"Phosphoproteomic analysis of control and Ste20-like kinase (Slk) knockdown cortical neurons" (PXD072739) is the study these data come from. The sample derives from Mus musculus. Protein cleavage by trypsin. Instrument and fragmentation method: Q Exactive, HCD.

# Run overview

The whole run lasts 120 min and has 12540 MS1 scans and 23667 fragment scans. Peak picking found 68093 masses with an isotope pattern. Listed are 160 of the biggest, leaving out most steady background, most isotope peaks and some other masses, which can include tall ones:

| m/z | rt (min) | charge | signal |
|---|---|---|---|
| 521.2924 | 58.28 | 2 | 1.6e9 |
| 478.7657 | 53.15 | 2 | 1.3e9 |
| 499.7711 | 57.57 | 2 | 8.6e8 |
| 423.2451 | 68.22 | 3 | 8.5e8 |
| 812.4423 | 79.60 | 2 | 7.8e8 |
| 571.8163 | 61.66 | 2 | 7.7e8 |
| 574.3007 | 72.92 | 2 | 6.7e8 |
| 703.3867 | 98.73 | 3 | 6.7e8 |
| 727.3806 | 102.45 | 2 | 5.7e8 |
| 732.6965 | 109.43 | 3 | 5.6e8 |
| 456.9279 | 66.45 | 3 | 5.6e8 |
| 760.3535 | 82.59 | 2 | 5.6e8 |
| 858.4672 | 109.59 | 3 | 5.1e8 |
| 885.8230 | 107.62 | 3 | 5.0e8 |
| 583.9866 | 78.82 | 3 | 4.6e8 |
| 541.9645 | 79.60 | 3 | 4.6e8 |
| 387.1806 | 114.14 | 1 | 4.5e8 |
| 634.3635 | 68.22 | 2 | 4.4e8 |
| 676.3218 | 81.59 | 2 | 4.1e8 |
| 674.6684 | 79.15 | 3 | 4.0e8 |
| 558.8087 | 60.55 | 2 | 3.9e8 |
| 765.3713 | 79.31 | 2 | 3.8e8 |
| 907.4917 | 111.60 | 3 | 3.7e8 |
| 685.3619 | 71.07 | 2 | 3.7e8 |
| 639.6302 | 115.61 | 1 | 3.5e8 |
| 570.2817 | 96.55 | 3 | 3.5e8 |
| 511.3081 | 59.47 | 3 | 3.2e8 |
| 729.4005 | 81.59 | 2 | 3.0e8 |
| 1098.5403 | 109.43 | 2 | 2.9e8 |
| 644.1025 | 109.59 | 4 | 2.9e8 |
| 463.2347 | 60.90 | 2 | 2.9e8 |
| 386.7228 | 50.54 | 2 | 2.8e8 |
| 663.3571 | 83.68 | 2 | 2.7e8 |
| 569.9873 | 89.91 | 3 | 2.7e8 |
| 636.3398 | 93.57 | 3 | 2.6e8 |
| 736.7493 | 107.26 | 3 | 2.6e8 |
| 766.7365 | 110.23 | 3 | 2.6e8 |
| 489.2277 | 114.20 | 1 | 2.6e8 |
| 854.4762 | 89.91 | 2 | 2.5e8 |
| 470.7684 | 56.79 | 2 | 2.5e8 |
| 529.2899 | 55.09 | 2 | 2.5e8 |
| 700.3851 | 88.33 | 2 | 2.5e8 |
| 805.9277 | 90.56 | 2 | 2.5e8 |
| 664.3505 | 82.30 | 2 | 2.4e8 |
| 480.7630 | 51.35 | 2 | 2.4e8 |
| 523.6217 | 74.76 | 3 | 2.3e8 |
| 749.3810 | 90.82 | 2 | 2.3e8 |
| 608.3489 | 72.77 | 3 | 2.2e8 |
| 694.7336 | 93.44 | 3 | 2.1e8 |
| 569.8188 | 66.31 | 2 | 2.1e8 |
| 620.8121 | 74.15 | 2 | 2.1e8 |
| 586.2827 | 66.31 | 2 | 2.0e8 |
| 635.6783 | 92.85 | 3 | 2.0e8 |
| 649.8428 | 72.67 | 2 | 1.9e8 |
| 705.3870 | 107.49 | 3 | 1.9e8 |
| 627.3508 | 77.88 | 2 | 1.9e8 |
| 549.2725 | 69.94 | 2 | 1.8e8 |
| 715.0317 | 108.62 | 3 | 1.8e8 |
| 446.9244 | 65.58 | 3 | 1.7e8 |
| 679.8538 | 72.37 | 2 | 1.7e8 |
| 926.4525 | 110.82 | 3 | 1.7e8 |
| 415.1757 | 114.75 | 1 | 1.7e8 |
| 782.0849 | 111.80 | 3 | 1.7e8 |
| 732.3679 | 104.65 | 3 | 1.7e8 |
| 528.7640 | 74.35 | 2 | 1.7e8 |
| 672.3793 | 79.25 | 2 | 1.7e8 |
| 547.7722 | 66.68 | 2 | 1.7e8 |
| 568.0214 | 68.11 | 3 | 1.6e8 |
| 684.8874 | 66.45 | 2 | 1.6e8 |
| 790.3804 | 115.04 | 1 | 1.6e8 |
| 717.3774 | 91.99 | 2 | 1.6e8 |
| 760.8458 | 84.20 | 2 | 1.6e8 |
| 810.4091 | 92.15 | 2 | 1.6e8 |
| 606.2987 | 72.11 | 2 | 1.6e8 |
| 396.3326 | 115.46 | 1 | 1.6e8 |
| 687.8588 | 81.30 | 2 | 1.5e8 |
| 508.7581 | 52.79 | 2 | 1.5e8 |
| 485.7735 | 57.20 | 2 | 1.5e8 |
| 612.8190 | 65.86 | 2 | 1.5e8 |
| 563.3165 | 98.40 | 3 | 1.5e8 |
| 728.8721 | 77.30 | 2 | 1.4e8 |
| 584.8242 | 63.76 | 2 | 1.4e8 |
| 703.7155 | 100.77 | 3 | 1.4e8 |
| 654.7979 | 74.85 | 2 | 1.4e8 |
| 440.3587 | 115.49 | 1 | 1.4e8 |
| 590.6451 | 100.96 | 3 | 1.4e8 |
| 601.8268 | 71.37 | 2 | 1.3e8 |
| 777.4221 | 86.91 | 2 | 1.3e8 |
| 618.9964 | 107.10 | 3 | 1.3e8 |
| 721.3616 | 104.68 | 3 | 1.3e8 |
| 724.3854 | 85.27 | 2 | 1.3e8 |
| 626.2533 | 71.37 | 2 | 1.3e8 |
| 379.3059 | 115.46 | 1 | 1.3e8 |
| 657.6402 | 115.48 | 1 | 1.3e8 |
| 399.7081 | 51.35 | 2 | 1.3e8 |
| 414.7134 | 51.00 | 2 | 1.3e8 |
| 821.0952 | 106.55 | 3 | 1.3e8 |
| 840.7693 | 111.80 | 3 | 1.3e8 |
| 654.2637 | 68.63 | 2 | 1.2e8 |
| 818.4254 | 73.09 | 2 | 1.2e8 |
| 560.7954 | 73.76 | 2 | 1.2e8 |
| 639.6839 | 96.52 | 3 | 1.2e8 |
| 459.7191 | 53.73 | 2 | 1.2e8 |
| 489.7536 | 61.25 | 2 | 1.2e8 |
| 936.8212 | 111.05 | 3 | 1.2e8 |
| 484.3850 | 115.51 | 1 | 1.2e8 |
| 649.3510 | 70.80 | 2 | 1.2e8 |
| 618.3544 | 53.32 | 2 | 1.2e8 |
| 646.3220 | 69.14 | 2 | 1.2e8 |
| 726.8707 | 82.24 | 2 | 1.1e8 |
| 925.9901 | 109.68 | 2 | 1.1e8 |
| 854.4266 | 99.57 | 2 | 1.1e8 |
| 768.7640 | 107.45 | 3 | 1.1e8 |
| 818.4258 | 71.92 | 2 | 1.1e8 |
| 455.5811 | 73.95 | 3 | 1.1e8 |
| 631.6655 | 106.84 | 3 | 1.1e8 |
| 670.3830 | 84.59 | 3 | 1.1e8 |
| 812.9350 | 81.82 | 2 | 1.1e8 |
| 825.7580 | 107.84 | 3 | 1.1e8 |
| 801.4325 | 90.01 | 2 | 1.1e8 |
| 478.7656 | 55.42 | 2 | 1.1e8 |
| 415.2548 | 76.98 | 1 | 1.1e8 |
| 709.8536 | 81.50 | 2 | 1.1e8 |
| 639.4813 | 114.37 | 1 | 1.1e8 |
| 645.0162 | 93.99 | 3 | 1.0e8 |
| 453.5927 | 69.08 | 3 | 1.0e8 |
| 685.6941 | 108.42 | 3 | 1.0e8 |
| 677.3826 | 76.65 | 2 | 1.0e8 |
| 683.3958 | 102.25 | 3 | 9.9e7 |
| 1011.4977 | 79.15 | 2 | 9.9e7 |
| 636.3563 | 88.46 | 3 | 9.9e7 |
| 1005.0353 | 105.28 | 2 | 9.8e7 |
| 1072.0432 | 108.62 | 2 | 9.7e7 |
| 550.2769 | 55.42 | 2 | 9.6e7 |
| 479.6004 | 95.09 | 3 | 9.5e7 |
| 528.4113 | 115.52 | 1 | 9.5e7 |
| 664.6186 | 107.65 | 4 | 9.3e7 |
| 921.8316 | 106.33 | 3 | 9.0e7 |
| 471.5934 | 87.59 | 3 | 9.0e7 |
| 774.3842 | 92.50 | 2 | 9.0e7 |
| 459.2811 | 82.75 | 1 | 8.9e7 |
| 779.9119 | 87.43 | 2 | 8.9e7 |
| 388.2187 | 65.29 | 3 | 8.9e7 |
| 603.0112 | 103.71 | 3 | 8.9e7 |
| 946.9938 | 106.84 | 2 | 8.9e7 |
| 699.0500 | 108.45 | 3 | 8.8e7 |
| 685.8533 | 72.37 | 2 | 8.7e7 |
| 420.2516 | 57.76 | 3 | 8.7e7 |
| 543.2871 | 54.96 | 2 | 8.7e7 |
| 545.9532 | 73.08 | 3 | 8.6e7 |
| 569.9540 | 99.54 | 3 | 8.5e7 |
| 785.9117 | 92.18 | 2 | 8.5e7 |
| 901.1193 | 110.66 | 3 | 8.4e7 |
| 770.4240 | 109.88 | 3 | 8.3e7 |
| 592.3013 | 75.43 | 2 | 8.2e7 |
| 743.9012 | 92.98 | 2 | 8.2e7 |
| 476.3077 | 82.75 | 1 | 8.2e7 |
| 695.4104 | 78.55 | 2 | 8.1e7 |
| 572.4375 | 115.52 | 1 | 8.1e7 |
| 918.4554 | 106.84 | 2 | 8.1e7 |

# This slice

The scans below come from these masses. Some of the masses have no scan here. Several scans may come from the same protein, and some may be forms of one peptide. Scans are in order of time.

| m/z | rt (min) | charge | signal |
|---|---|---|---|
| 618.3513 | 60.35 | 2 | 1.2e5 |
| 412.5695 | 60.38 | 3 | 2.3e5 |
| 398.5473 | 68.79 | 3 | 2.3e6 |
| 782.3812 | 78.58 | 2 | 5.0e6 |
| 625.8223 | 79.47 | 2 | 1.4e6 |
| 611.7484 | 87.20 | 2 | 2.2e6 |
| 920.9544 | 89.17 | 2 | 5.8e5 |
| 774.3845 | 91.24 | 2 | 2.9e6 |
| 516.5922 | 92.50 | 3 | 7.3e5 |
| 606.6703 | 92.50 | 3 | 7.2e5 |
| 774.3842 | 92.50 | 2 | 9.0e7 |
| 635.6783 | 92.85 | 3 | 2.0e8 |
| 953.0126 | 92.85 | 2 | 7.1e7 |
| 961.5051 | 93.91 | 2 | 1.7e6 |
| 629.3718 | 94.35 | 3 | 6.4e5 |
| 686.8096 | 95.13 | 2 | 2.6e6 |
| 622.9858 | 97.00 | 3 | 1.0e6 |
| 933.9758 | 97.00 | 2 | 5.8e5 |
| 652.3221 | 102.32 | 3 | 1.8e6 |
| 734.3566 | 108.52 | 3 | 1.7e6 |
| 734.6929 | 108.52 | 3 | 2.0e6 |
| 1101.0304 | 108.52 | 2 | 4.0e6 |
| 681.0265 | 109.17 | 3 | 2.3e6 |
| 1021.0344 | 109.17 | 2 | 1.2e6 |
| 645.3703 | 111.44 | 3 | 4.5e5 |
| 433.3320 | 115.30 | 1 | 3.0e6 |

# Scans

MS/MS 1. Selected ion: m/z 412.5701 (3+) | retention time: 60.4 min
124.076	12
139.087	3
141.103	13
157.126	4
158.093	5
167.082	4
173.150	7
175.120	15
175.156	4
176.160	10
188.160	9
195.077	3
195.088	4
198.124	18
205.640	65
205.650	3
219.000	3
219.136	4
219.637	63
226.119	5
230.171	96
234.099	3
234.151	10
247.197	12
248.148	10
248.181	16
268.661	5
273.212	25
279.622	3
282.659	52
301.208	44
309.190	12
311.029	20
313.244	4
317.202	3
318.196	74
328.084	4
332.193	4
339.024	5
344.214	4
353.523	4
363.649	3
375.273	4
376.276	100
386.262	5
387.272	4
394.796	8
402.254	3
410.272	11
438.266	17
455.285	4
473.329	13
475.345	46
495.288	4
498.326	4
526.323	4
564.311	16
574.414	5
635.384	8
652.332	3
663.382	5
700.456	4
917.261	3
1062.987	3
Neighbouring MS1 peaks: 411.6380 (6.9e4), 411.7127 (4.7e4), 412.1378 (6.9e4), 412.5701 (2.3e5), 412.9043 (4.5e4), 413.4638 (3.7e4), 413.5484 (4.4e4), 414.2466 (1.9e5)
Peak annotations:
| m/z | ion |
|---|---|
| 195.09 | int HG |
| 219.64 | b2++ |
| 230.17 | cleaved tag |
| 248.15 | b3++ |
| 273.21 | a1 |
| 282.66 | b4-H3PO4++ |
| 301.21 | b1 |
| 332.19 | b5-H3PO4++ |
| 376.28 | y1 |
| 410.27 | a2 |
| 438.27 | b2 |
| 475.35 | y2 |
| 495.29 | b3 |
| 564.31 | b4-H3PO4 |
| 574.41 | y3 |
| 663.38 | b5-H3PO4 |
| 700.46 | y5-H3PO4 |
Ranking:
  (+229.16)-AHGS(+79.97)VVK(+229.16): 99%
Protein: Cytochrome c oxidase subunit 4 isoform 1, mitochondrial (Cox4i1, P19783)

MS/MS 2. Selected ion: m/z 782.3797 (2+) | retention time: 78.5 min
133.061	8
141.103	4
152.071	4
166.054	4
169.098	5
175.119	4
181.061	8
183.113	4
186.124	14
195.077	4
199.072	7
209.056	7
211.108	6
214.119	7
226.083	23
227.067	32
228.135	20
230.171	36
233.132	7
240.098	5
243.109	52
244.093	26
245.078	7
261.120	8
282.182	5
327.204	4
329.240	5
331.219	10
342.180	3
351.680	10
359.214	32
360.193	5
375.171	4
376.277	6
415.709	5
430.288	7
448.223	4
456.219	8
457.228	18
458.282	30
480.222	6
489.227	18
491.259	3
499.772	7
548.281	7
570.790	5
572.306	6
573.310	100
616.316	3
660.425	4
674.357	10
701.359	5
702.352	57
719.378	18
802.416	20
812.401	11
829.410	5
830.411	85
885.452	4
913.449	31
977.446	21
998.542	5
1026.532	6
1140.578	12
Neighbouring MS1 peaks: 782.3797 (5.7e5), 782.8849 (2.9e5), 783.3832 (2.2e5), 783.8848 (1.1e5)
Peak annotations:
| m/z | ion |
|---|---|
| 133.06 | y1 |
| 186.12 | int NV-CO |
| 214.12 | int NV |
| 227.07 | int DE-H2O |
| 228.14 | int LN |
| 230.17 | cleaved tag |
| 243.11 | y2-H2O |
| 244.09 | y2-NH3 |
| 245.08 | int DE |
| 261.12 | y2 |
| 327.20 | int LNV |
| 331.22 | a1 |
| 342.18 | y3-H2O |
| 359.21 | b1 |
| 360.19 | y3 |
| 375.17 | int M(+15.99)LN |
| 430.29 | a2 |
| 456.22 | y4-H2O |
| 458.28 | b2 |
| 573.31 | b3 |
| 674.36 | a4 |
| 702.35 | b4 |
| 802.42 | a5 |
| 812.40 | b5-H2O |
| 830.41 | b5 |
| 913.45 | b6-CH4SO |
| 977.45 | b6 |
| 1026.53 | b7-CH4SO |
| 1140.58 | b8-CH4SO |
Ranking:
  (+229.16)-EVDEQM(+15.99)LNVQN: 99%
Protein: Tubulin beta-4B chain (Tubb4b, P68372) (or a close relative)

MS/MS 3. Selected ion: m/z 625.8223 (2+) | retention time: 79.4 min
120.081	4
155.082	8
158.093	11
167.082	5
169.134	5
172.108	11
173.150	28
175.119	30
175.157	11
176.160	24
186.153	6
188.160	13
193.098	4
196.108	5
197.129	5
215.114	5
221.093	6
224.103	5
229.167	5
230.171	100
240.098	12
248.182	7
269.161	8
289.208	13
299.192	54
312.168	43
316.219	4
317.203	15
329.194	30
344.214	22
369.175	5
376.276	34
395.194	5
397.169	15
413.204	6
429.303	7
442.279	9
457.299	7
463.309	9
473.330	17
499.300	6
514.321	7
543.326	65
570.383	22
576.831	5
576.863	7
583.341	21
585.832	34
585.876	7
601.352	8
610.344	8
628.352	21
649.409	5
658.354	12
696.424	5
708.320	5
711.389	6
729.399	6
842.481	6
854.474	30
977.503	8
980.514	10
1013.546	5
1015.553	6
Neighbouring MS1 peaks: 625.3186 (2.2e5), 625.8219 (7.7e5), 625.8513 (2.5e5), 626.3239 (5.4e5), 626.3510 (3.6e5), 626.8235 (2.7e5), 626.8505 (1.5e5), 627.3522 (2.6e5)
Peak annotations:
| m/z | ion |
|---|---|
| 158.09 | y1-NH3 |
| 175.12 | y1 |
| 215.11 | y2-NH3 |
| 230.17 | cleaved tag |
| 312.17 | y3-NH3 |
| 329.19 | y3 |
| 369.18 | a1 |
| 397.17 | b1 |
| 413.20 | int PVDT |
| 442.28 | y4 |
| 543.33 | y5 |
| 576.83 | prec-H3PO4++ |
| 610.34 | b4-H3PO4 |
| 658.35 | y6 |
| 708.32 | b4 |
| 711.39 | b5-H3PO4 |
| 854.47 | y8 |
Ranking:
  (+229.16)-S(+79.97)PVDTLPGR: 99%
Protein: Storkhead-box protein 2 (Stox2, Q499E5)

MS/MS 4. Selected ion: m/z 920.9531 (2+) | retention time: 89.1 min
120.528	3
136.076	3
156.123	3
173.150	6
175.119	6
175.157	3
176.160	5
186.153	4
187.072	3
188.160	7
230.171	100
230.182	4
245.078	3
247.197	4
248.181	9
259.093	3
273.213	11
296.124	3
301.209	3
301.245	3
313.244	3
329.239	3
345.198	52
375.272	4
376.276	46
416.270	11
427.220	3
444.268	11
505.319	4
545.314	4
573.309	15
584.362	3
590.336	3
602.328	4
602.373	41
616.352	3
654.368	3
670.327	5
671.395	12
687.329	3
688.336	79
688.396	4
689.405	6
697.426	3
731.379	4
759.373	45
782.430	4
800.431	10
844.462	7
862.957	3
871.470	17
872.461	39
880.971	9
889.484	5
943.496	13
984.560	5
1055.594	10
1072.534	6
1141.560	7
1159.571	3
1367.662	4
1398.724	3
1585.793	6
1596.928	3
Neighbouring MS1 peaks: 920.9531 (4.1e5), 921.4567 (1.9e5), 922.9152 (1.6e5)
Peak annotations: nothing assigned
Ranking: no confident match

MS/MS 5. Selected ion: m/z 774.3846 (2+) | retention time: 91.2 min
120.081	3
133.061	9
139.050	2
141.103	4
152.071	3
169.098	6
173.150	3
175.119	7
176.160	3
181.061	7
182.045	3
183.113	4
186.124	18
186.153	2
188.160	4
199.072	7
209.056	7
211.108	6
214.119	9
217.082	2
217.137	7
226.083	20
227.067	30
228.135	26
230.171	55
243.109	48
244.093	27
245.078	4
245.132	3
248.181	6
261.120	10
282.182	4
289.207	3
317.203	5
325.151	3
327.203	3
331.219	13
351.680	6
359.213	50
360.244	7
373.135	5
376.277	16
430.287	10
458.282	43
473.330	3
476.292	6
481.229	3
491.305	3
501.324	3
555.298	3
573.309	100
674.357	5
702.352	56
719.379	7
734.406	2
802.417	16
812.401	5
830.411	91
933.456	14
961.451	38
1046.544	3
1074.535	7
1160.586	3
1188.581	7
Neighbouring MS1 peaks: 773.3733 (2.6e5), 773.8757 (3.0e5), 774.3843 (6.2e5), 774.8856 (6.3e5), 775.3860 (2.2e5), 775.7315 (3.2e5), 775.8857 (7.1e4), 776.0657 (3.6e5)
Compared with scan 2, this peptide measures about 15.99 Da lighter. Recurring here: scan 2's b1, b2, b3, b4, b5, y1 and y2. Shifted by that mass: that scan's b6 to 961.45.
Peak annotations:
| m/z | ion |
|---|---|
| 133.06 | y1 |
| 186.12 | int NV-CO |
| 214.12 | int NV |
| 217.08 | int DE-CO |
| 217.14 | int ML-CO |
| 227.07 | int DE-H2O |
| 228.14 | int LN |
| 230.17 | cleaved tag |
| 243.11 | y2-H2O |
| 244.09 | y2-NH3 |
| 245.08 | int DE |
| 245.13 | int ML |
| 261.12 | y2 |
| 327.20 | int LNV |
| 331.22 | a1 |
| 359.21 | b1 |
| 373.14 | int DEQ |
| 430.29 | a2 |
| 458.28 | b2 |
| 555.30 | b3-H2O |
| 573.31 | b3 |
| 674.36 | a4 |
| 702.35 | b4 |
| 802.42 | a5 |
| 812.40 | b5-H2O |
| 830.41 | b5 |
| 933.46 | a6 |
| 961.45 | b6 |
| 1046.54 | a7 |
| 1074.54 | b7 |
| 1160.59 | a8 |
| 1188.58 | b8 |
Ranking:
  (+229.16)-EVDEQMLNVQN: 99%
Protein: Tubulin beta-4B chain (Tubb4b, P68372) (or a close relative)

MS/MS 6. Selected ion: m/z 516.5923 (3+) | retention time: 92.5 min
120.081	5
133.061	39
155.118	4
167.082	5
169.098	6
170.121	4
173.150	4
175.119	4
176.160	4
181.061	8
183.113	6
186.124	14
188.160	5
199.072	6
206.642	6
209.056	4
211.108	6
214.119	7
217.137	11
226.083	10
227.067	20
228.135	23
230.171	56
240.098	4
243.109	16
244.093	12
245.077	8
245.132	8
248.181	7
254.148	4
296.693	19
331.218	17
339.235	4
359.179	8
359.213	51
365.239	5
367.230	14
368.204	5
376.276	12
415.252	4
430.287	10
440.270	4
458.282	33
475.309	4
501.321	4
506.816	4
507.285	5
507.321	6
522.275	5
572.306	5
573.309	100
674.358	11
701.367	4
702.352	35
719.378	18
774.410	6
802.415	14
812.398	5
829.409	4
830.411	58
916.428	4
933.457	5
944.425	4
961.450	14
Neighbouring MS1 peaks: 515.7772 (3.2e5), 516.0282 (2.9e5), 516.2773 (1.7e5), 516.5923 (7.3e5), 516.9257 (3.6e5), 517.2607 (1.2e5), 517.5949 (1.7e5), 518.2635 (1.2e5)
The same neutral mass as scan 5, in a different charge state. The peaks in common include that scan's b1, b2, b3, b4, b5, b6 and y1.
Peak annotations:
| m/z | ion |
|---|---|
| 133.06 | y1 |
| 186.12 | int NV-CO |
| 214.12 | int NV |
| 217.14 | int ML-CO |
| 227.07 | int DE-H2O |
| 228.14 | int LN |
| 230.17 | cleaved tag |
| 243.11 | y2-H2O |
| 244.09 | y2-NH3 |
| 245.08 | int DE |
| 245.13 | int ML |
| 331.22 | a1 |
| 359.21 | b1 |
| 430.29 | a2 |
| 440.27 | b2-H2O |
| 458.28 | b2 |
| 573.31 | b3 |
| 674.36 | a4 |
| 702.35 | b4 |
| 802.42 | a5 |
| 812.40 | b5-H2O |
| 830.41 | b5 |
| 933.46 | a6 |
| 944.43 | b6-NH3 |
| 961.45 | b6 |
Ranking:
  (+229.16)-EVDEQMLNVQN: 99%
Protein: Tubulin beta-4B chain (Tubb4b, P68372) (or a close relative)

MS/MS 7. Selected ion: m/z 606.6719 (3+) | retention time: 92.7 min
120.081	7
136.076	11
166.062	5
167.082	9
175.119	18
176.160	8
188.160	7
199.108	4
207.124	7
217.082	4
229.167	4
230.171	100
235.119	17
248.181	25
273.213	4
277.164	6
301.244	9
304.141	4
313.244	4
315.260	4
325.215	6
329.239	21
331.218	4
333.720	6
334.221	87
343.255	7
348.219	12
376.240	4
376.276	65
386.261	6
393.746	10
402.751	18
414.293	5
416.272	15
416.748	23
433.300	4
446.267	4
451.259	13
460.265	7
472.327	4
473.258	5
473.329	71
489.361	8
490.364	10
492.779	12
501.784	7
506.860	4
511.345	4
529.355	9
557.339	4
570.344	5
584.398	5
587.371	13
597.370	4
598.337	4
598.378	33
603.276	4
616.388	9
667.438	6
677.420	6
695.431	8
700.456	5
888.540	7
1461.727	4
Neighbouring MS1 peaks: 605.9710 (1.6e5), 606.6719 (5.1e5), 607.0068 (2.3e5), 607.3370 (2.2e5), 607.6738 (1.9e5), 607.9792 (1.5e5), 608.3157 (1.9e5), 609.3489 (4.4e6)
Peak annotations:
| m/z | ion |
|---|---|
| 230.17 | cleaved tag |
| 301.24 | a1 |
| 329.24 | b1 |
| 376.28 | y1 |
| 416.27 | b2 |
| 416.75 | b6-H3PO4++ |
| 460.27 | b7-H3PO4++ |
| 473.33 | y2 |
| 511.35 | b3-H2O |
| 529.36 | b3 |
| 570.34 | y3-NH3 |
| 587.37 | y3 |
| 598.38 | b4-H3PO4 |
| 695.43 | b5-H3PO4 |
| 700.46 | y4 |
| 888.54 | y6 |
Ranking:
  (+229.16)-VSLS(+79.97)PHSTLNPK(+229.16): 99%
Protein: NAC-alpha domain-containing protein 1 (Nacad, Q5SWP3)

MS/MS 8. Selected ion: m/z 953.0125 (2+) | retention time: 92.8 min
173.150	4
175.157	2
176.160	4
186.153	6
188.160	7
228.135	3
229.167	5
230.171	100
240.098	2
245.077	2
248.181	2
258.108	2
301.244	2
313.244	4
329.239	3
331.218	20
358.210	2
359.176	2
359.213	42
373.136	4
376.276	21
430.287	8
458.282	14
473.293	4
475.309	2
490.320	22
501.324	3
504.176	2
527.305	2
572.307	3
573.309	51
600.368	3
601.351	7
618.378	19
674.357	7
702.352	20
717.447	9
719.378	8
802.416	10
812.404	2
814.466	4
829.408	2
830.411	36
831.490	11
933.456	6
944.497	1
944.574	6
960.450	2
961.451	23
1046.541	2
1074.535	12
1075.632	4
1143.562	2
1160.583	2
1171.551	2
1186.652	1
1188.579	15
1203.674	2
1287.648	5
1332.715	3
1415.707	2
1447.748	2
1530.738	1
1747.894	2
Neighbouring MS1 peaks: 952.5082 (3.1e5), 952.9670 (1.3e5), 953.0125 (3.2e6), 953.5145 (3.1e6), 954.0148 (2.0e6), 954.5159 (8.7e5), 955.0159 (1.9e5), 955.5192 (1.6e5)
Compared with scan 6, the neutral mass is about 357.26 Da heavier. The peaks in common include that scan's b1, b2, b3, b4, b5 and b6. Moved by the same mass: scan 6's y1 to 490.32 (y2 here).
Peak annotations:
| m/z | ion |
|---|---|
| 228.14 | int LN |
| 230.17 | cleaved tag |
| 240.10 | int EQ-H2O |
| 245.08 | int DE |
| 258.11 | int EQ |
| 331.22 | a1 |
| 359.18 | int MLN |
| 359.21 | b1 |
| 373.14 | int DEQ |
| 376.28 | y1 |
| 430.29 | a2 |
| 458.28 | b2 |
| 473.29 | y2-NH3 |
| 490.32 | y2 |
| 504.18 | int DEQM |
| 573.31 | b3 |
| 600.37 | y3-H2O |
| 601.35 | y3-NH3 |
| 618.38 | y3 |
| 674.36 | a4 |
| 702.35 | b4 |
| 717.45 | y4 |
| 802.42 | a5 |
| 812.40 | b5-H2O |
| 814.47 | y5-NH3 |
| 830.41 | b5 |
| 831.49 | y5 |
| 933.46 | a6 |
| 944.50 | prec-NH3++ |
| 944.57 | y6 |
| 961.45 | b6 |
| 1046.54 | a7 |
| 1074.54 | b7 |
| 1160.58 | a8 |
| 1171.55 | b8-NH3 |
| 1186.65 | y8-NH3 |
| 1188.58 | b8 |
| 1203.67 | y8 |
| 1287.65 | b9 |
| 1332.72 | y9 |
| 1415.71 | b10 |
| 1447.75 | y10 |
Ranking:
  (+229.16)-EVDEQMLNVQNK(+229.16): 99%
Protein: Tubulin beta-4B chain (Tubb4b, P68372) (or a close relative)

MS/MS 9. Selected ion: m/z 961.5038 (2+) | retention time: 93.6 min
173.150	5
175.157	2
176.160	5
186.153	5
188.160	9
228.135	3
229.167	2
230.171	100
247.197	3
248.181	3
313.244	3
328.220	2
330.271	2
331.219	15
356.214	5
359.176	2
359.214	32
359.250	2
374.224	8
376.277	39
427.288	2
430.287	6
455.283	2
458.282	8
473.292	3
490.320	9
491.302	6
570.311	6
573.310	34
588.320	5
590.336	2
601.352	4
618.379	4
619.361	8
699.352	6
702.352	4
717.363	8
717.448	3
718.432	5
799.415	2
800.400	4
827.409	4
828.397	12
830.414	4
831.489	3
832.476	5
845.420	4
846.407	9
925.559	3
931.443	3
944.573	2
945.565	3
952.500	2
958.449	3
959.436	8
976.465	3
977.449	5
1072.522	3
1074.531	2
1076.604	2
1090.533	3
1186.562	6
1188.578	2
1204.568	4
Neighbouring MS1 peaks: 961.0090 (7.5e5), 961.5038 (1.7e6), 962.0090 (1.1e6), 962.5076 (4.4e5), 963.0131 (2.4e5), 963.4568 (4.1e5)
Peak annotations:
| m/z | ion |
|---|---|
| 228.14 | int LN |
| 230.17 | cleaved tag |
| 331.22 | a1 |
| 359.21 | b1 |
| 359.25 | y1-NH3 |
| 376.28 | y1 |
| 430.29 | a2 |
| 458.28 | b2 |
| 473.29 | y2-H2O |
| 491.30 | y2 |
| 573.31 | b3 |
| 601.35 | y3-H2O |
| 619.36 | y3 |
| 702.35 | b4 |
| 718.43 | y4 |
| 830.41 | b5 |
| 832.48 | y5 |
| 945.57 | y6 |
| 952.50 | prec-H2O++ |
| 959.44 | b6-H2O |
| 977.45 | b6 |
| 1072.52 | b7-H2O |
| 1090.53 | b7 |
| 1186.56 | b8-H2O |
| 1204.57 | b8 |
Ranking:
  (+229.16)-EVDEQM(+15.99)LNVQN(+0.98)K(+229.16): 40%
  (+229.16)-EVDEQM(+15.99)LNVQNK(+229.16) as its M+1 isotope: 40%
  (+229.16)-EVDEQM(+15.99)LNVQ(+0.98)NK(+229.16): 15%
Protein: Tubulin beta-4B chain (Tubb4b, P68372) (or a close relative)

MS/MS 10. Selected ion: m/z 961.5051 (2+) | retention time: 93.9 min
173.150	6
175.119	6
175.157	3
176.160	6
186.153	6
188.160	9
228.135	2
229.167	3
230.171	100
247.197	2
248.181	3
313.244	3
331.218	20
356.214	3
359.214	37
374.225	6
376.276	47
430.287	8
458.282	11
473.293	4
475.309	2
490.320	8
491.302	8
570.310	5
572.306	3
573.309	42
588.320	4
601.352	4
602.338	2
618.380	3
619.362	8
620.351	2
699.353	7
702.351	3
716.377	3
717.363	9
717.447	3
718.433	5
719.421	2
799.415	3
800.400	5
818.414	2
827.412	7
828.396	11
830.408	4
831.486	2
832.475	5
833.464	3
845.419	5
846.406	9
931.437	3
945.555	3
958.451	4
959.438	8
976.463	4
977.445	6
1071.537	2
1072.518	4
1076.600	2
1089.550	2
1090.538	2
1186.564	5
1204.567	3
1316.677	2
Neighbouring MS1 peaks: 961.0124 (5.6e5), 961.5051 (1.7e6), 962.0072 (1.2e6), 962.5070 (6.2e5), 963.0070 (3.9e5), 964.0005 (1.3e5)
Compared with scan 8, the neutral mass is about 16.99 Da heavier. The peaks in common include scan 8's b1, b2, b3, b4, b5 and y1.
Peak annotations:
| m/z | ion |
|---|---|
| 228.14 | int LN |
| 230.17 | cleaved tag |
| 331.22 | a1 |
| 359.21 | b1 |
| 376.28 | y1 |
| 430.29 | a2 |
| 458.28 | b2 |
| 473.29 | y2-H2O |
| 491.30 | y2 |
| 573.31 | b3 |
| 601.35 | y3-H2O |
| 602.34 | y3-NH3 |
| 619.36 | y3 |
| 702.35 | b4 |
| 718.43 | y4 |
| 830.41 | b5 |
| 832.48 | y5 |
| 945.56 | y6 |
| 959.44 | b6-H2O |
| 977.45 | b6 |
| 1072.52 | b7-H2O |
| 1090.54 | b7 |
| 1186.56 | b8-H2O |
| 1204.57 | b8 |
Ranking:
  (+229.16)-EVDEQM(+15.99)LNVQN(+0.98)K(+229.16): 65%
  (+229.16)-EVDEQM(+15.99)LNVQ(+0.98)NK(+229.16): 35%
Protein: Tubulin beta-4B chain (Tubb4b, P68372) (or a close relative)

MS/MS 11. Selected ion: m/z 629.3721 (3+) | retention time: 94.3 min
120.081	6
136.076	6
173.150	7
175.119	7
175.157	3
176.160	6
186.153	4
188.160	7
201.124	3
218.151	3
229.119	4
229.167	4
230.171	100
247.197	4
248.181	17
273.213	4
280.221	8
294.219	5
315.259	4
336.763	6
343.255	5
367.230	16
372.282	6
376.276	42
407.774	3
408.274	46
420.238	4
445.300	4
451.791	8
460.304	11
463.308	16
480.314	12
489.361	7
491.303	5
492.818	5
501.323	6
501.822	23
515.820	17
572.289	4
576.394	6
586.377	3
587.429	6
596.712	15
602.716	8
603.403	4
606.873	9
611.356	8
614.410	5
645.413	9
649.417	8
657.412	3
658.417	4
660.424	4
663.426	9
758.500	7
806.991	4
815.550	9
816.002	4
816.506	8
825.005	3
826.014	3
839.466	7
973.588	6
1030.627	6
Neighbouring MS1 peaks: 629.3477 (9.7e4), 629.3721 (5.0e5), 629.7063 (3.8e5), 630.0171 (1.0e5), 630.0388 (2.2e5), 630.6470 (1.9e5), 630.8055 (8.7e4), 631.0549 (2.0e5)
Peak annotations:
| m/z | ion |
|---|---|
| 230.17 | cleaved tag |
| 294.22 | b1++ |
| 376.28 | y1 |
| 408.27 | b3++ |
| 445.30 | y2-H2O |
| 451.79 | b4++ |
| 463.31 | y2 |
| 515.82 | b5++ |
| 576.39 | y3 |
| 587.43 | b1 |
| 596.71 | prec-H3PO4+++ |
| 606.87 | b7-H3PO4++ |
| 645.41 | y4-H3PO4 |
| 758.50 | y5-H3PO4 |
| 973.59 | y7-H3PO4 |
| 1030.63 | b5 |
Ranking:
  (+229.16)-K(+229.16)LDSQIS(+79.97)LSK(+229.16): 99%
Protein: LysM and putative peptidoglycan-binding domain-containing protein 1 (Lysmd1, Q9D0E3)

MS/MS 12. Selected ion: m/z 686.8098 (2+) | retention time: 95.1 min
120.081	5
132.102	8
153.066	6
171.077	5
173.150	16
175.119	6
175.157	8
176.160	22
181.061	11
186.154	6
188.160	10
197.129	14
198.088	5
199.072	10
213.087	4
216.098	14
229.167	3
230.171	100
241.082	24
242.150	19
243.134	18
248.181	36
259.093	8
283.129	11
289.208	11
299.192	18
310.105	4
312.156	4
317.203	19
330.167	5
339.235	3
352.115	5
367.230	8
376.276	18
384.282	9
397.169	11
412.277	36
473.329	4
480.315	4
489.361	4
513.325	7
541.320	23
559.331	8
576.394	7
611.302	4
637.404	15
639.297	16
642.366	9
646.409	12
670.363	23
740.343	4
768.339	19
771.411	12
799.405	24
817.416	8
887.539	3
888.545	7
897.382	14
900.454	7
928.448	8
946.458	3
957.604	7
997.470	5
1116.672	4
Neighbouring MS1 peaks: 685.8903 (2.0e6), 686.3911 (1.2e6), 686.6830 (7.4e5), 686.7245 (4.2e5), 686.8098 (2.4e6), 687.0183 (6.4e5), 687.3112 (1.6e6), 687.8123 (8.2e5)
Peak annotations:
| m/z | ion |
|---|---|
| 132.10 | y1 |
| 230.17 | cleaved tag |
| 242.15 | y2-H2O |
| 243.13 | y2-NH3 |
| 330.17 | y3-NH3 |
| 397.17 | b1 |
| 412.28 | b2-H3PO4 |
| 541.32 | b3-H3PO4 |
| 611.30 | a3 |
| 639.30 | b3 |
| 670.36 | b4-H3PO4 |
| 740.34 | a4 |
| 768.34 | b4 |
| 799.41 | b5-H3PO4 |
| 897.38 | b5 |
| 928.45 | b6-H3PO4 |
Ranking:
  (+229.16)-S(+79.97)LEEEESQL: 99%
Protein: General receptor for phosphoinositides 1-associated scaffold protein (Tamalin, Q9JJA9)

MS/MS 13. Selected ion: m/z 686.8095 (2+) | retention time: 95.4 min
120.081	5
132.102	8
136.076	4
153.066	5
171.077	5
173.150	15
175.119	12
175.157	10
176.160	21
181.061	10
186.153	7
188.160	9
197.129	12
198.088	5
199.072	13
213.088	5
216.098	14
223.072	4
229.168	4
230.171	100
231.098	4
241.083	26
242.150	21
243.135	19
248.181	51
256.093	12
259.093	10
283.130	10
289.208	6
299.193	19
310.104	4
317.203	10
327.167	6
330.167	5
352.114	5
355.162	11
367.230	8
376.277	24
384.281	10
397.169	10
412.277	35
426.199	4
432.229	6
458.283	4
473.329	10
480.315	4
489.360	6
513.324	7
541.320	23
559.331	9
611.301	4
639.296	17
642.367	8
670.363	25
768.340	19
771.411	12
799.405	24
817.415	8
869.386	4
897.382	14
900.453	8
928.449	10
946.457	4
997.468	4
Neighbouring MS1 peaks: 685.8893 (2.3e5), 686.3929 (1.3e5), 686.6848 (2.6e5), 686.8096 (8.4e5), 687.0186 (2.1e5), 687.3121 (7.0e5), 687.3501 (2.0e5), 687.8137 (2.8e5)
The same precursor as scan 12 and at about the same time. The peaks in common include scan 12's b1, b3, b4, b5 and y1.
Peak annotations:
| m/z | ion |
|---|---|
| 132.10 | y1 |
| 230.17 | cleaved tag |
| 242.15 | y2-H2O |
| 243.14 | y2-NH3 |
| 330.17 | y3-NH3 |
| 397.17 | b1 |
| 412.28 | b2-H3PO4 |
| 541.32 | b3-H3PO4 |
| 611.30 | a3 |
| 639.30 | b3 |
| 670.36 | b4-H3PO4 |
| 768.34 | b4 |
| 799.41 | b5-H3PO4 |
| 869.39 | a5 |
| 897.38 | b5 |
| 928.45 | b6-H3PO4 |
Ranking:
  (+229.16)-S(+79.97)LEEEESQL: 99%
Protein: General receptor for phosphoinositides 1-associated scaffold protein (Tamalin, Q9JJA9)

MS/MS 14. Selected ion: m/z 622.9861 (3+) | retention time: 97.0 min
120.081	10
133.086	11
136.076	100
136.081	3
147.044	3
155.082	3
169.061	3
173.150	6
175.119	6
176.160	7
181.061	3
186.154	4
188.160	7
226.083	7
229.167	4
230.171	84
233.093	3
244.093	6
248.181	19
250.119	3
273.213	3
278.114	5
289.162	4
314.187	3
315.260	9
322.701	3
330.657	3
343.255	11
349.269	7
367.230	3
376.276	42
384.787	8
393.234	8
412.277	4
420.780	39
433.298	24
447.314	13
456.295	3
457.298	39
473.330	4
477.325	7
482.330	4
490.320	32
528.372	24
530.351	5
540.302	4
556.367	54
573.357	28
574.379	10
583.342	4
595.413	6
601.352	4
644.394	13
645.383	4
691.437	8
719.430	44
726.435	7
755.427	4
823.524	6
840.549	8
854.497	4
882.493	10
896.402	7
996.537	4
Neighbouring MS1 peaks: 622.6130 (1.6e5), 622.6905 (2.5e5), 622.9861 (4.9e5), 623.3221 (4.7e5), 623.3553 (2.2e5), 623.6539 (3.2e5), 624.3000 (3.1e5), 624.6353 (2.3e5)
Peak annotations:
| m/z | ion |
|---|---|
| 136.08 | immonium Y |
| 226.08 | int NE-H2O |
| 230.17 | cleaved tag |
| 244.09 | int NE |
| 250.12 | int YN-CO |
| 278.11 | int YN |
| 315.26 | a1 |
| 322.70 | y5-H3PO4++ |
| 343.26 | b1 |
| 376.28 | y1 |
| 433.30 | y2 |
| 457.30 | b2 |
| 490.32 | y3 |
| 528.37 | a3 |
| 556.37 | b3 |
| 573.36 | y4-H3PO4 |
| 644.39 | y5-H3PO4 |
| 691.44 | a4 |
| 719.43 | b4 |
| 854.50 | a5 |
| 882.49 | b5 |
| 996.54 | b6 |
Ranking:
  (+229.16)-INVYYNEAT(+79.97)GGK(+229.16): 99%
Protein: Tubulin beta-4B chain (Tubb4b, P68372)

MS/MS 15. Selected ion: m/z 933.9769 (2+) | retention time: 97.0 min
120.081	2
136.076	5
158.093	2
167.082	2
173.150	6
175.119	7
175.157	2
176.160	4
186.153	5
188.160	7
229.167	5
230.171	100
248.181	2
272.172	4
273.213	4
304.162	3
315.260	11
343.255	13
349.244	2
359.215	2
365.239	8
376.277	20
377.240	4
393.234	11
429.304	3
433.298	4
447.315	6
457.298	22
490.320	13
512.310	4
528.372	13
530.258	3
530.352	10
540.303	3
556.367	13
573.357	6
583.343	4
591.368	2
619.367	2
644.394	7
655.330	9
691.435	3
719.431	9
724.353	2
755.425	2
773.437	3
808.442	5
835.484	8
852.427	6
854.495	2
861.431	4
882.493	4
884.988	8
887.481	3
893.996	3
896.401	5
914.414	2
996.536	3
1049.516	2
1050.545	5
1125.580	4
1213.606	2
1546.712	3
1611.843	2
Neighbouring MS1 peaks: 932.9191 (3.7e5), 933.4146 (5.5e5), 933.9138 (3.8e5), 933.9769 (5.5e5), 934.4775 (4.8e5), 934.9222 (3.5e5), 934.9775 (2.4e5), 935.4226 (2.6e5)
The same neutral mass as scan 14, at another charge and at about the same time. Recurring here: scan 14's b2, b3, b4, b5, b6, y1, y2 and y3.
Peak annotations:
| m/z | ion |
|---|---|
| 136.08 | immonium Y |
| 230.17 | cleaved tag |
| 315.26 | a1 |
| 343.26 | b1 |
| 376.28 | y1 |
| 429.30 | a2 |
| 433.30 | y2 |
| 457.30 | b2 |
| 490.32 | y3 |
| 528.37 | a3 |
| 556.37 | b3 |
| 573.36 | y4-H3PO4 |
| 644.39 | y5-H3PO4 |
| 691.44 | a4 |
| 719.43 | b4 |
| 773.44 | y6-H3PO4 |
| 854.50 | a5 |
| 882.49 | b5 |
| 884.99 | prec-H3PO4++ |
| 887.48 | y7-H3PO4 |
| 996.54 | b6 |
| 1050.55 | y8-H3PO4 |
| 1125.58 | b7 |
| 1213.61 | y9-H3PO4 |
Ranking:
  (+229.16)-INVYYNEAT(+79.97)GGK(+229.16): 99%
Protein: Tubulin beta-4B chain (Tubb4b, P68372)

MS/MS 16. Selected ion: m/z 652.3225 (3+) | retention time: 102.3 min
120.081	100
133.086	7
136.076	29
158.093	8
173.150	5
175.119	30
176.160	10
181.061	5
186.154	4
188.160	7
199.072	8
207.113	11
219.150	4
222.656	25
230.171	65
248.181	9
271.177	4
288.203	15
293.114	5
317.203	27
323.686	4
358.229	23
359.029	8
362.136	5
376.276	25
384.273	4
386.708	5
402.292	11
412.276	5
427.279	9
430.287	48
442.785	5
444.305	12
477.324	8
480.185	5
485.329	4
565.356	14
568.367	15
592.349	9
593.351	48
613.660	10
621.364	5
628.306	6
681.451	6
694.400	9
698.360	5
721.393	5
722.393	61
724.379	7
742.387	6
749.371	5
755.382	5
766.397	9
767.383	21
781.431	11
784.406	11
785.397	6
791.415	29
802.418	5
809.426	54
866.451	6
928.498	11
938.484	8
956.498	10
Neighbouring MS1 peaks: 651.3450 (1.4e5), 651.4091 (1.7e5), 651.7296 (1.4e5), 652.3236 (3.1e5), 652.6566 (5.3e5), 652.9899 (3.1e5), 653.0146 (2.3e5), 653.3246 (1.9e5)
Peak annotations:
| m/z | ion |
|---|---|
| 120.08 | immonium F |
| 136.08 | immonium Y |
| 158.09 | y1-NH3 |
| 175.12 | y1 |
| 222.66 | y3++ |
| 230.17 | cleaved tag |
| 271.18 | y2-NH3 |
| 288.20 | y2 |
| 293.11 | int YE |
| 317.20 | b1 |
| 323.69 | y5++ |
| 402.29 | a2 |
| 412.28 | b2-H2O |
| 427.28 | y3-NH3 |
| 430.29 | b2 |
| 444.31 | y3 |
| 565.36 | a3 |
| 593.35 | b3 |
| 694.40 | a4 |
| 722.39 | b4 |
| 781.43 | a5 |
| 785.40 | b12-H3PO4++ |
| 791.42 | b5-H2O |
| 802.42 | y7-H3PO4 |
| 809.43 | b5 |
| 928.50 | a6 |
| 938.48 | b6-H2O |
| 956.50 | b6 |
Ranking:
  (+229.16)-SLYESFVSS(+79.97)SDRLR: 50%
  (+229.16)-SLYESFVS(+79.97)SSDRLR: 35%
  (+229.16)-SLYESFVSSS(+79.97)DRLR: 15%
Protein: Negative elongation factor E (Nelfe, P19426)

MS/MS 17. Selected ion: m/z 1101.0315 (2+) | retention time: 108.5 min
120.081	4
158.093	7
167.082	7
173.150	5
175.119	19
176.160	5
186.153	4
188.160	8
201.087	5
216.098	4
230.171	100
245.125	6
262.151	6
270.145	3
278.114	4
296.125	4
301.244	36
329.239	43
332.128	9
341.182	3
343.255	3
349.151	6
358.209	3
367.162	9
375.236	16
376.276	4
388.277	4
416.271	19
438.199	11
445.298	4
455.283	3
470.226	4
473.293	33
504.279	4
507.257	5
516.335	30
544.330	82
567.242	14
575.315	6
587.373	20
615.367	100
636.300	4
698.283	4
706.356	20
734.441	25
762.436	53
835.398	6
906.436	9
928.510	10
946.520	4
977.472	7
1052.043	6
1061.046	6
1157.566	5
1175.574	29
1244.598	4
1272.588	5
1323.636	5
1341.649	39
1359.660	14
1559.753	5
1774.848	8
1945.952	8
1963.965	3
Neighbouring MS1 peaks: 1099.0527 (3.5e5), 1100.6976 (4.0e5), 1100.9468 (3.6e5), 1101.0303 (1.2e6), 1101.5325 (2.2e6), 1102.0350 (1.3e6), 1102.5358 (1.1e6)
Peak annotations:
| m/z | ion |
|---|---|
| 120.08 | immonium F |
| 158.09 | y1-NH3 |
| 175.12 | y1 |
| 201.09 | int AE |
| 216.10 | int SGA |
| 230.17 | cleaved tag |
| 245.13 | y2-NH3 |
| 262.15 | y2 |
| 270.15 | int PTA |
| 301.24 | a1 |
| 329.24 | b1 |
| 332.13 | int AEM |
| 341.18 | int PTAA |
| 358.21 | y3-NH3 |
| 375.24 | y3 |
| 388.28 | a2 |
| 416.27 | b2 |
| 445.30 | a3 |
| 455.28 | b3-H2O |
| 470.23 | int PTAAE |
| 473.29 | b3 |
| 504.28 | y4 |
| 516.34 | a4 |
| 544.33 | b4 |
| 575.32 | y5 |
| 587.37 | a5 |
| 615.37 | b5 |
| 706.36 | y6 |
| 734.44 | a6 |
| 762.44 | b6 |
| 835.40 | y7 |
| 906.44 | y8 |
| 928.51 | b8-H3PO4 |
| 977.47 | y9 |
| 1052.04 | prec-H3PO4++ |
| 1157.57 | y11-H2O |
| 1175.57 | y11 |
| 1244.60 | y12-H3PO4 |
| 1341.65 | y13-H3PO4 |
| 1559.75 | y15-H3PO4 |
| 1774.85 | y18-H3PO4 |
Ranking:
  (+229.16)-VSGAAFPS(+79.97)PTAAEMAEISR: 95%
Protein: Mitochondrial fission factor (Mff, A0A1S6GWG0)

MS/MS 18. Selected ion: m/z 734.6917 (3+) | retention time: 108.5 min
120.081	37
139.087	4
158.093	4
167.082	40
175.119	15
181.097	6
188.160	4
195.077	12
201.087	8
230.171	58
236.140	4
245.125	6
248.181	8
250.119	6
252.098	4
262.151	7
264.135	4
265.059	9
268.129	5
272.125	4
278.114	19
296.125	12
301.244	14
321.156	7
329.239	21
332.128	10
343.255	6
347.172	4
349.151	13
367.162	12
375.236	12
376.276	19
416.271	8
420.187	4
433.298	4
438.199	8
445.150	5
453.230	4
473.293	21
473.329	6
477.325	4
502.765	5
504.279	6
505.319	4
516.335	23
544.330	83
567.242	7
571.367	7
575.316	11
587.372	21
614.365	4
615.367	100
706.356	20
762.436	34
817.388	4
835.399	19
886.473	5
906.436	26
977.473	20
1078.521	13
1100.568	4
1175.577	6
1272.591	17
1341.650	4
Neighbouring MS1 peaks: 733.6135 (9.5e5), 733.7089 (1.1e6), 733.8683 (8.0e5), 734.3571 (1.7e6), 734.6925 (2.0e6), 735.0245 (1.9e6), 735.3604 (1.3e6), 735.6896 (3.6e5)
Peak annotations:
| m/z | ion |
|---|---|
| 120.08 | immonium F |
| 158.09 | y1-NH3 |
| 175.12 | y1 |
| 201.09 | int AE |
| 230.17 | cleaved tag |
| 245.13 | y2-NH3 |
| 262.15 | y2 |
| 265.06 | int PS(+79.97) |
| 272.13 | int AAE |
| 301.24 | a1 |
| 329.24 | b1 |
| 332.13 | int AEM |
| 347.17 | int GAAF |
| 375.24 | y3 |
| 416.27 | b2 |
| 473.29 | b3 |
| 504.28 | y4 |
| 516.34 | a4 |
| 544.33 | b4 |
| 575.32 | y5 |
| 587.37 | a5 |
| 615.37 | b5 |
| 706.36 | y6 |
| 762.44 | b6 |
| 817.39 | y7-H2O |
| 835.40 | y7 |
| 906.44 | y8 |
| 977.47 | y9 |
| 1078.52 | y10 |
| 1175.58 | y11 |
| 1341.65 | y13-H3PO4 |
Ranking:
  (+229.16)-VSGAAFPS(+79.97)PTAAEMAEISR as its M+1 isotope: 99%
Protein: Mitochondrial fission factor (Mff, A0A1S6GWG0)

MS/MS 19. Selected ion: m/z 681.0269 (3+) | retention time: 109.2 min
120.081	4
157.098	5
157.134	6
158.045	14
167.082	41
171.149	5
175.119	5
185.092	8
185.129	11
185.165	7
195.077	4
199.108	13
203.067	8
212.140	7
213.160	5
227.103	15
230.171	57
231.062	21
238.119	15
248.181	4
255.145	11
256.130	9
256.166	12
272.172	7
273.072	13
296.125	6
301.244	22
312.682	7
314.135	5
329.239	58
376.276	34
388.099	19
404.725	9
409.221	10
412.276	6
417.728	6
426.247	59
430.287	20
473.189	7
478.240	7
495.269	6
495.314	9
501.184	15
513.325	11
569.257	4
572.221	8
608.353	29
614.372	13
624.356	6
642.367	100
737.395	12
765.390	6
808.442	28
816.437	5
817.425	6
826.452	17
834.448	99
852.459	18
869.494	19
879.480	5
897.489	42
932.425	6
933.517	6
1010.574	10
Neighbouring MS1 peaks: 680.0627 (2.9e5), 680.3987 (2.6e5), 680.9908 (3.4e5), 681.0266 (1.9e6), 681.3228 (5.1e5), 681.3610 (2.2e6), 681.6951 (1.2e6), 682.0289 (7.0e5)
Peak annotations:
| m/z | ion |
|---|---|
| 157.10 | int PS-CO |
| 157.13 | int AL-CO |
| 167.08 | int PS-H2O |
| 175.12 | y1 |
| 185.09 | int PS |
| 185.13 | int AL |
| 185.17 | int LV-CO |
| 199.11 | int EP-CO |
| 213.16 | int LV |
| 227.10 | int EP |
| 230.17 | cleaved tag |
| 238.12 | int PSA-H2O |
| 255.15 | y2-NH3 |
| 256.13 | int PSA |
| 272.17 | y2 |
| 296.13 | int PSE-H2O |
| 301.24 | a1 |
| 314.14 | int PSE |
| 329.24 | b1 |
| 409.22 | y4-NH3 |
| 417.73 | y8-H3PO4++ |
| 426.25 | y4 |
| 495.27 | y5-H3PO4 |
| 495.31 | b3-H2O |
| 513.33 | b3 |
| 569.26 | int PSEPSA |
| 608.35 | y6-H3PO4 |
| 614.37 | a4 |
| 624.36 | b4-H2O |
| 642.37 | b4 |
| 737.40 | y7-H3PO4 |
| 808.44 | b6-H2O |
| 826.45 | b6 |
| 834.45 | y8-H3PO4 |
| 869.49 | a7 |
| 879.48 | b7-H2O |
| 897.49 | b7 |
| 932.43 | y8 |
| 933.52 | y9-H3PO4 |
| 1010.57 | b8 |
Ranking:
  (+229.16)-VPSEPSALVPELS(+79.97)PGPR: 99%
Protein: NAC-alpha domain-containing protein 1 (Nacad, Q5SWP3)

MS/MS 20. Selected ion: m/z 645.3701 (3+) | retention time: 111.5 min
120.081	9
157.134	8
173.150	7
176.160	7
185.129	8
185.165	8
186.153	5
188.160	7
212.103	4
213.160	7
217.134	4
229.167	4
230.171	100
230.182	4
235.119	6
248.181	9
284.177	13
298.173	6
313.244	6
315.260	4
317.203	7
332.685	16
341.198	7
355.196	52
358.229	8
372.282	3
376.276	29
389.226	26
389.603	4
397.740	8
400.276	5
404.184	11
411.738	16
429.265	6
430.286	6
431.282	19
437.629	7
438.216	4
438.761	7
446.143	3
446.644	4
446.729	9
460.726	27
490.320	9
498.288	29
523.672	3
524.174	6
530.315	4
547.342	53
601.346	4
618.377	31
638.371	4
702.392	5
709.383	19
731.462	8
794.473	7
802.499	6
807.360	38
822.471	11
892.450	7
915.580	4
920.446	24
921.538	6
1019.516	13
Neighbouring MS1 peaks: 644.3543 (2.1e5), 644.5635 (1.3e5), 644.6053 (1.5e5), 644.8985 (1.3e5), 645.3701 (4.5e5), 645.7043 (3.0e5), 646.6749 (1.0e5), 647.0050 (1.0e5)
Peak annotations:
| m/z | ion |
|---|---|
| 230.17 | cleaved tag |
| 358.23 | b1 |
| 376.28 | y1 |
| 429.27 | b2 |
| 490.32 | y2 |
| 498.29 | b3-H3PO4 |
| 530.32 | y3-NH3 |
| 547.34 | y3 |
| 601.35 | y4-NH3 |
| 618.38 | y4 |
| 709.38 | b5-H3PO4 |
| 731.46 | y5 |
| 802.50 | y6 |
| 807.36 | b5 |
| 822.47 | b6-H3PO4 |
| 892.45 | a6 |
| 915.58 | y7 |
| 920.45 | b6 |
| 921.54 | b7-H3PO4 |
| 1019.52 | b7 |
Ranking:
  (+229.16)-QAS(+79.97)PNIVIALAGNK(+229.16): 99%
Protein: Ras-related protein Rab-5C (Rab5c, P35278)

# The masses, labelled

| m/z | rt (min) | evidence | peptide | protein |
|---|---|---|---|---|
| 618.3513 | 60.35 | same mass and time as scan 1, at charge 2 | (+229.16)-AHGS(+79.97)VVK(+229.16) | Cox4i1 |
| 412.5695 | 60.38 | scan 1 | (+229.16)-AHGS(+79.97)VVK(+229.16) | Cox4i1 |
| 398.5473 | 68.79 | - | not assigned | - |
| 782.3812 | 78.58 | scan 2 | (+229.16)-EVDEQM(+15.99)LNVQN | Tubb4b (or a close relative) |
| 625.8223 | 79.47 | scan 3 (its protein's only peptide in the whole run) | (+229.16)-S(+79.97)PVDTLPGR | Stox2 (rests on one peptide) |
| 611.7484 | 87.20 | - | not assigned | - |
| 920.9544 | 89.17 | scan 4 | not assigned | - |
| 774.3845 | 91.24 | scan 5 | (+229.16)-EVDEQMLNVQN | Tubb4b (or a close relative) |
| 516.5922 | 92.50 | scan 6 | (+229.16)-EVDEQMLNVQN | Tubb4b (or a close relative) |
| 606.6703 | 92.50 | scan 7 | (+229.16)-VSLS(+79.97)PHSTLNPK(+229.16) | Nacad |
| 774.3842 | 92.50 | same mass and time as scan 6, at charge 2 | (+229.16)-EVDEQMLNVQN | Tubb4b (or a close relative) |
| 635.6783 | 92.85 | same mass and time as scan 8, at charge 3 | (+229.16)-EVDEQMLNVQNK(+229.16) | Tubb4b (or a close relative) |
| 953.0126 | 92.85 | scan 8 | (+229.16)-EVDEQMLNVQNK(+229.16) | Tubb4b (or a close relative) |
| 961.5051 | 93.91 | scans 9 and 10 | (+229.16)-EVDEQM(+15.99)LNVQN(+0.98)K(+229.16) (site uncertain) | Tubb4b (or a close relative) |
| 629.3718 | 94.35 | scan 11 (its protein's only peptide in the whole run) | (+229.16)-K(+229.16)LDSQIS(+79.97)LSK(+229.16) | Lysmd1 (rests on one peptide) |
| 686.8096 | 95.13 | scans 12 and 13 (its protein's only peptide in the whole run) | (+229.16)-S(+79.97)LEEEESQL | Tamalin (rests on one peptide) |
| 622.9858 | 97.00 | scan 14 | (+229.16)-INVYYNEAT(+79.97)GGK(+229.16) | Tubb4b |
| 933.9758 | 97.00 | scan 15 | (+229.16)-INVYYNEAT(+79.97)GGK(+229.16) | Tubb4b |
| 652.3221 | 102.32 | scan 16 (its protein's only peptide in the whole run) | (+229.16)-SLYESFVSS(+79.97)SDRLR (site uncertain) | Nelfe (rests on one peptide) |
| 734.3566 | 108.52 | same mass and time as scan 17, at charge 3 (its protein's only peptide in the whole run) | (+229.16)-VSGAAFPS(+79.97)PTAAEMAEISR | Mff (rests on one peptide) |
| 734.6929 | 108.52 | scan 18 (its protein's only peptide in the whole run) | (+229.16)-VSGAAFPS(+79.97)PTAAEMAEISR as its M+1 isotope | Mff (rests on one peptide) |
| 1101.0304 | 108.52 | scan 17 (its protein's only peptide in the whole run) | (+229.16)-VSGAAFPS(+79.97)PTAAEMAEISR | Mff (rests on one peptide) |
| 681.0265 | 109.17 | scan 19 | (+229.16)-VPSEPSALVPELS(+79.97)PGPR | Nacad |
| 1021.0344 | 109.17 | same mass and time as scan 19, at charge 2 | (+229.16)-VPSEPSALVPELS(+79.97)PGPR | Nacad |
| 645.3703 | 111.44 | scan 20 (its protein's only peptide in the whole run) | (+229.16)-QAS(+79.97)PNIVIALAGNK(+229.16) | Rab5c (rests on one peptide) |
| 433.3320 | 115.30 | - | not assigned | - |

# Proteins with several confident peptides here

- Scans 2, 5, 6, 8, 9, 10, 14 and 15: 3 peptides of Tubulin beta-4B chain (Tubb4b, P68372). These scans cover residues 47-58 and 325-336 of its 445 residues. 2 of the peptides could also come from a close relative.
- Scans 7 and 19: 2 peptides of NAC-alpha domain-containing protein 1 (Nacad, Q5SWP3). These scans cover residues 1213-1224 and 1429-1445 of its 1504 residues.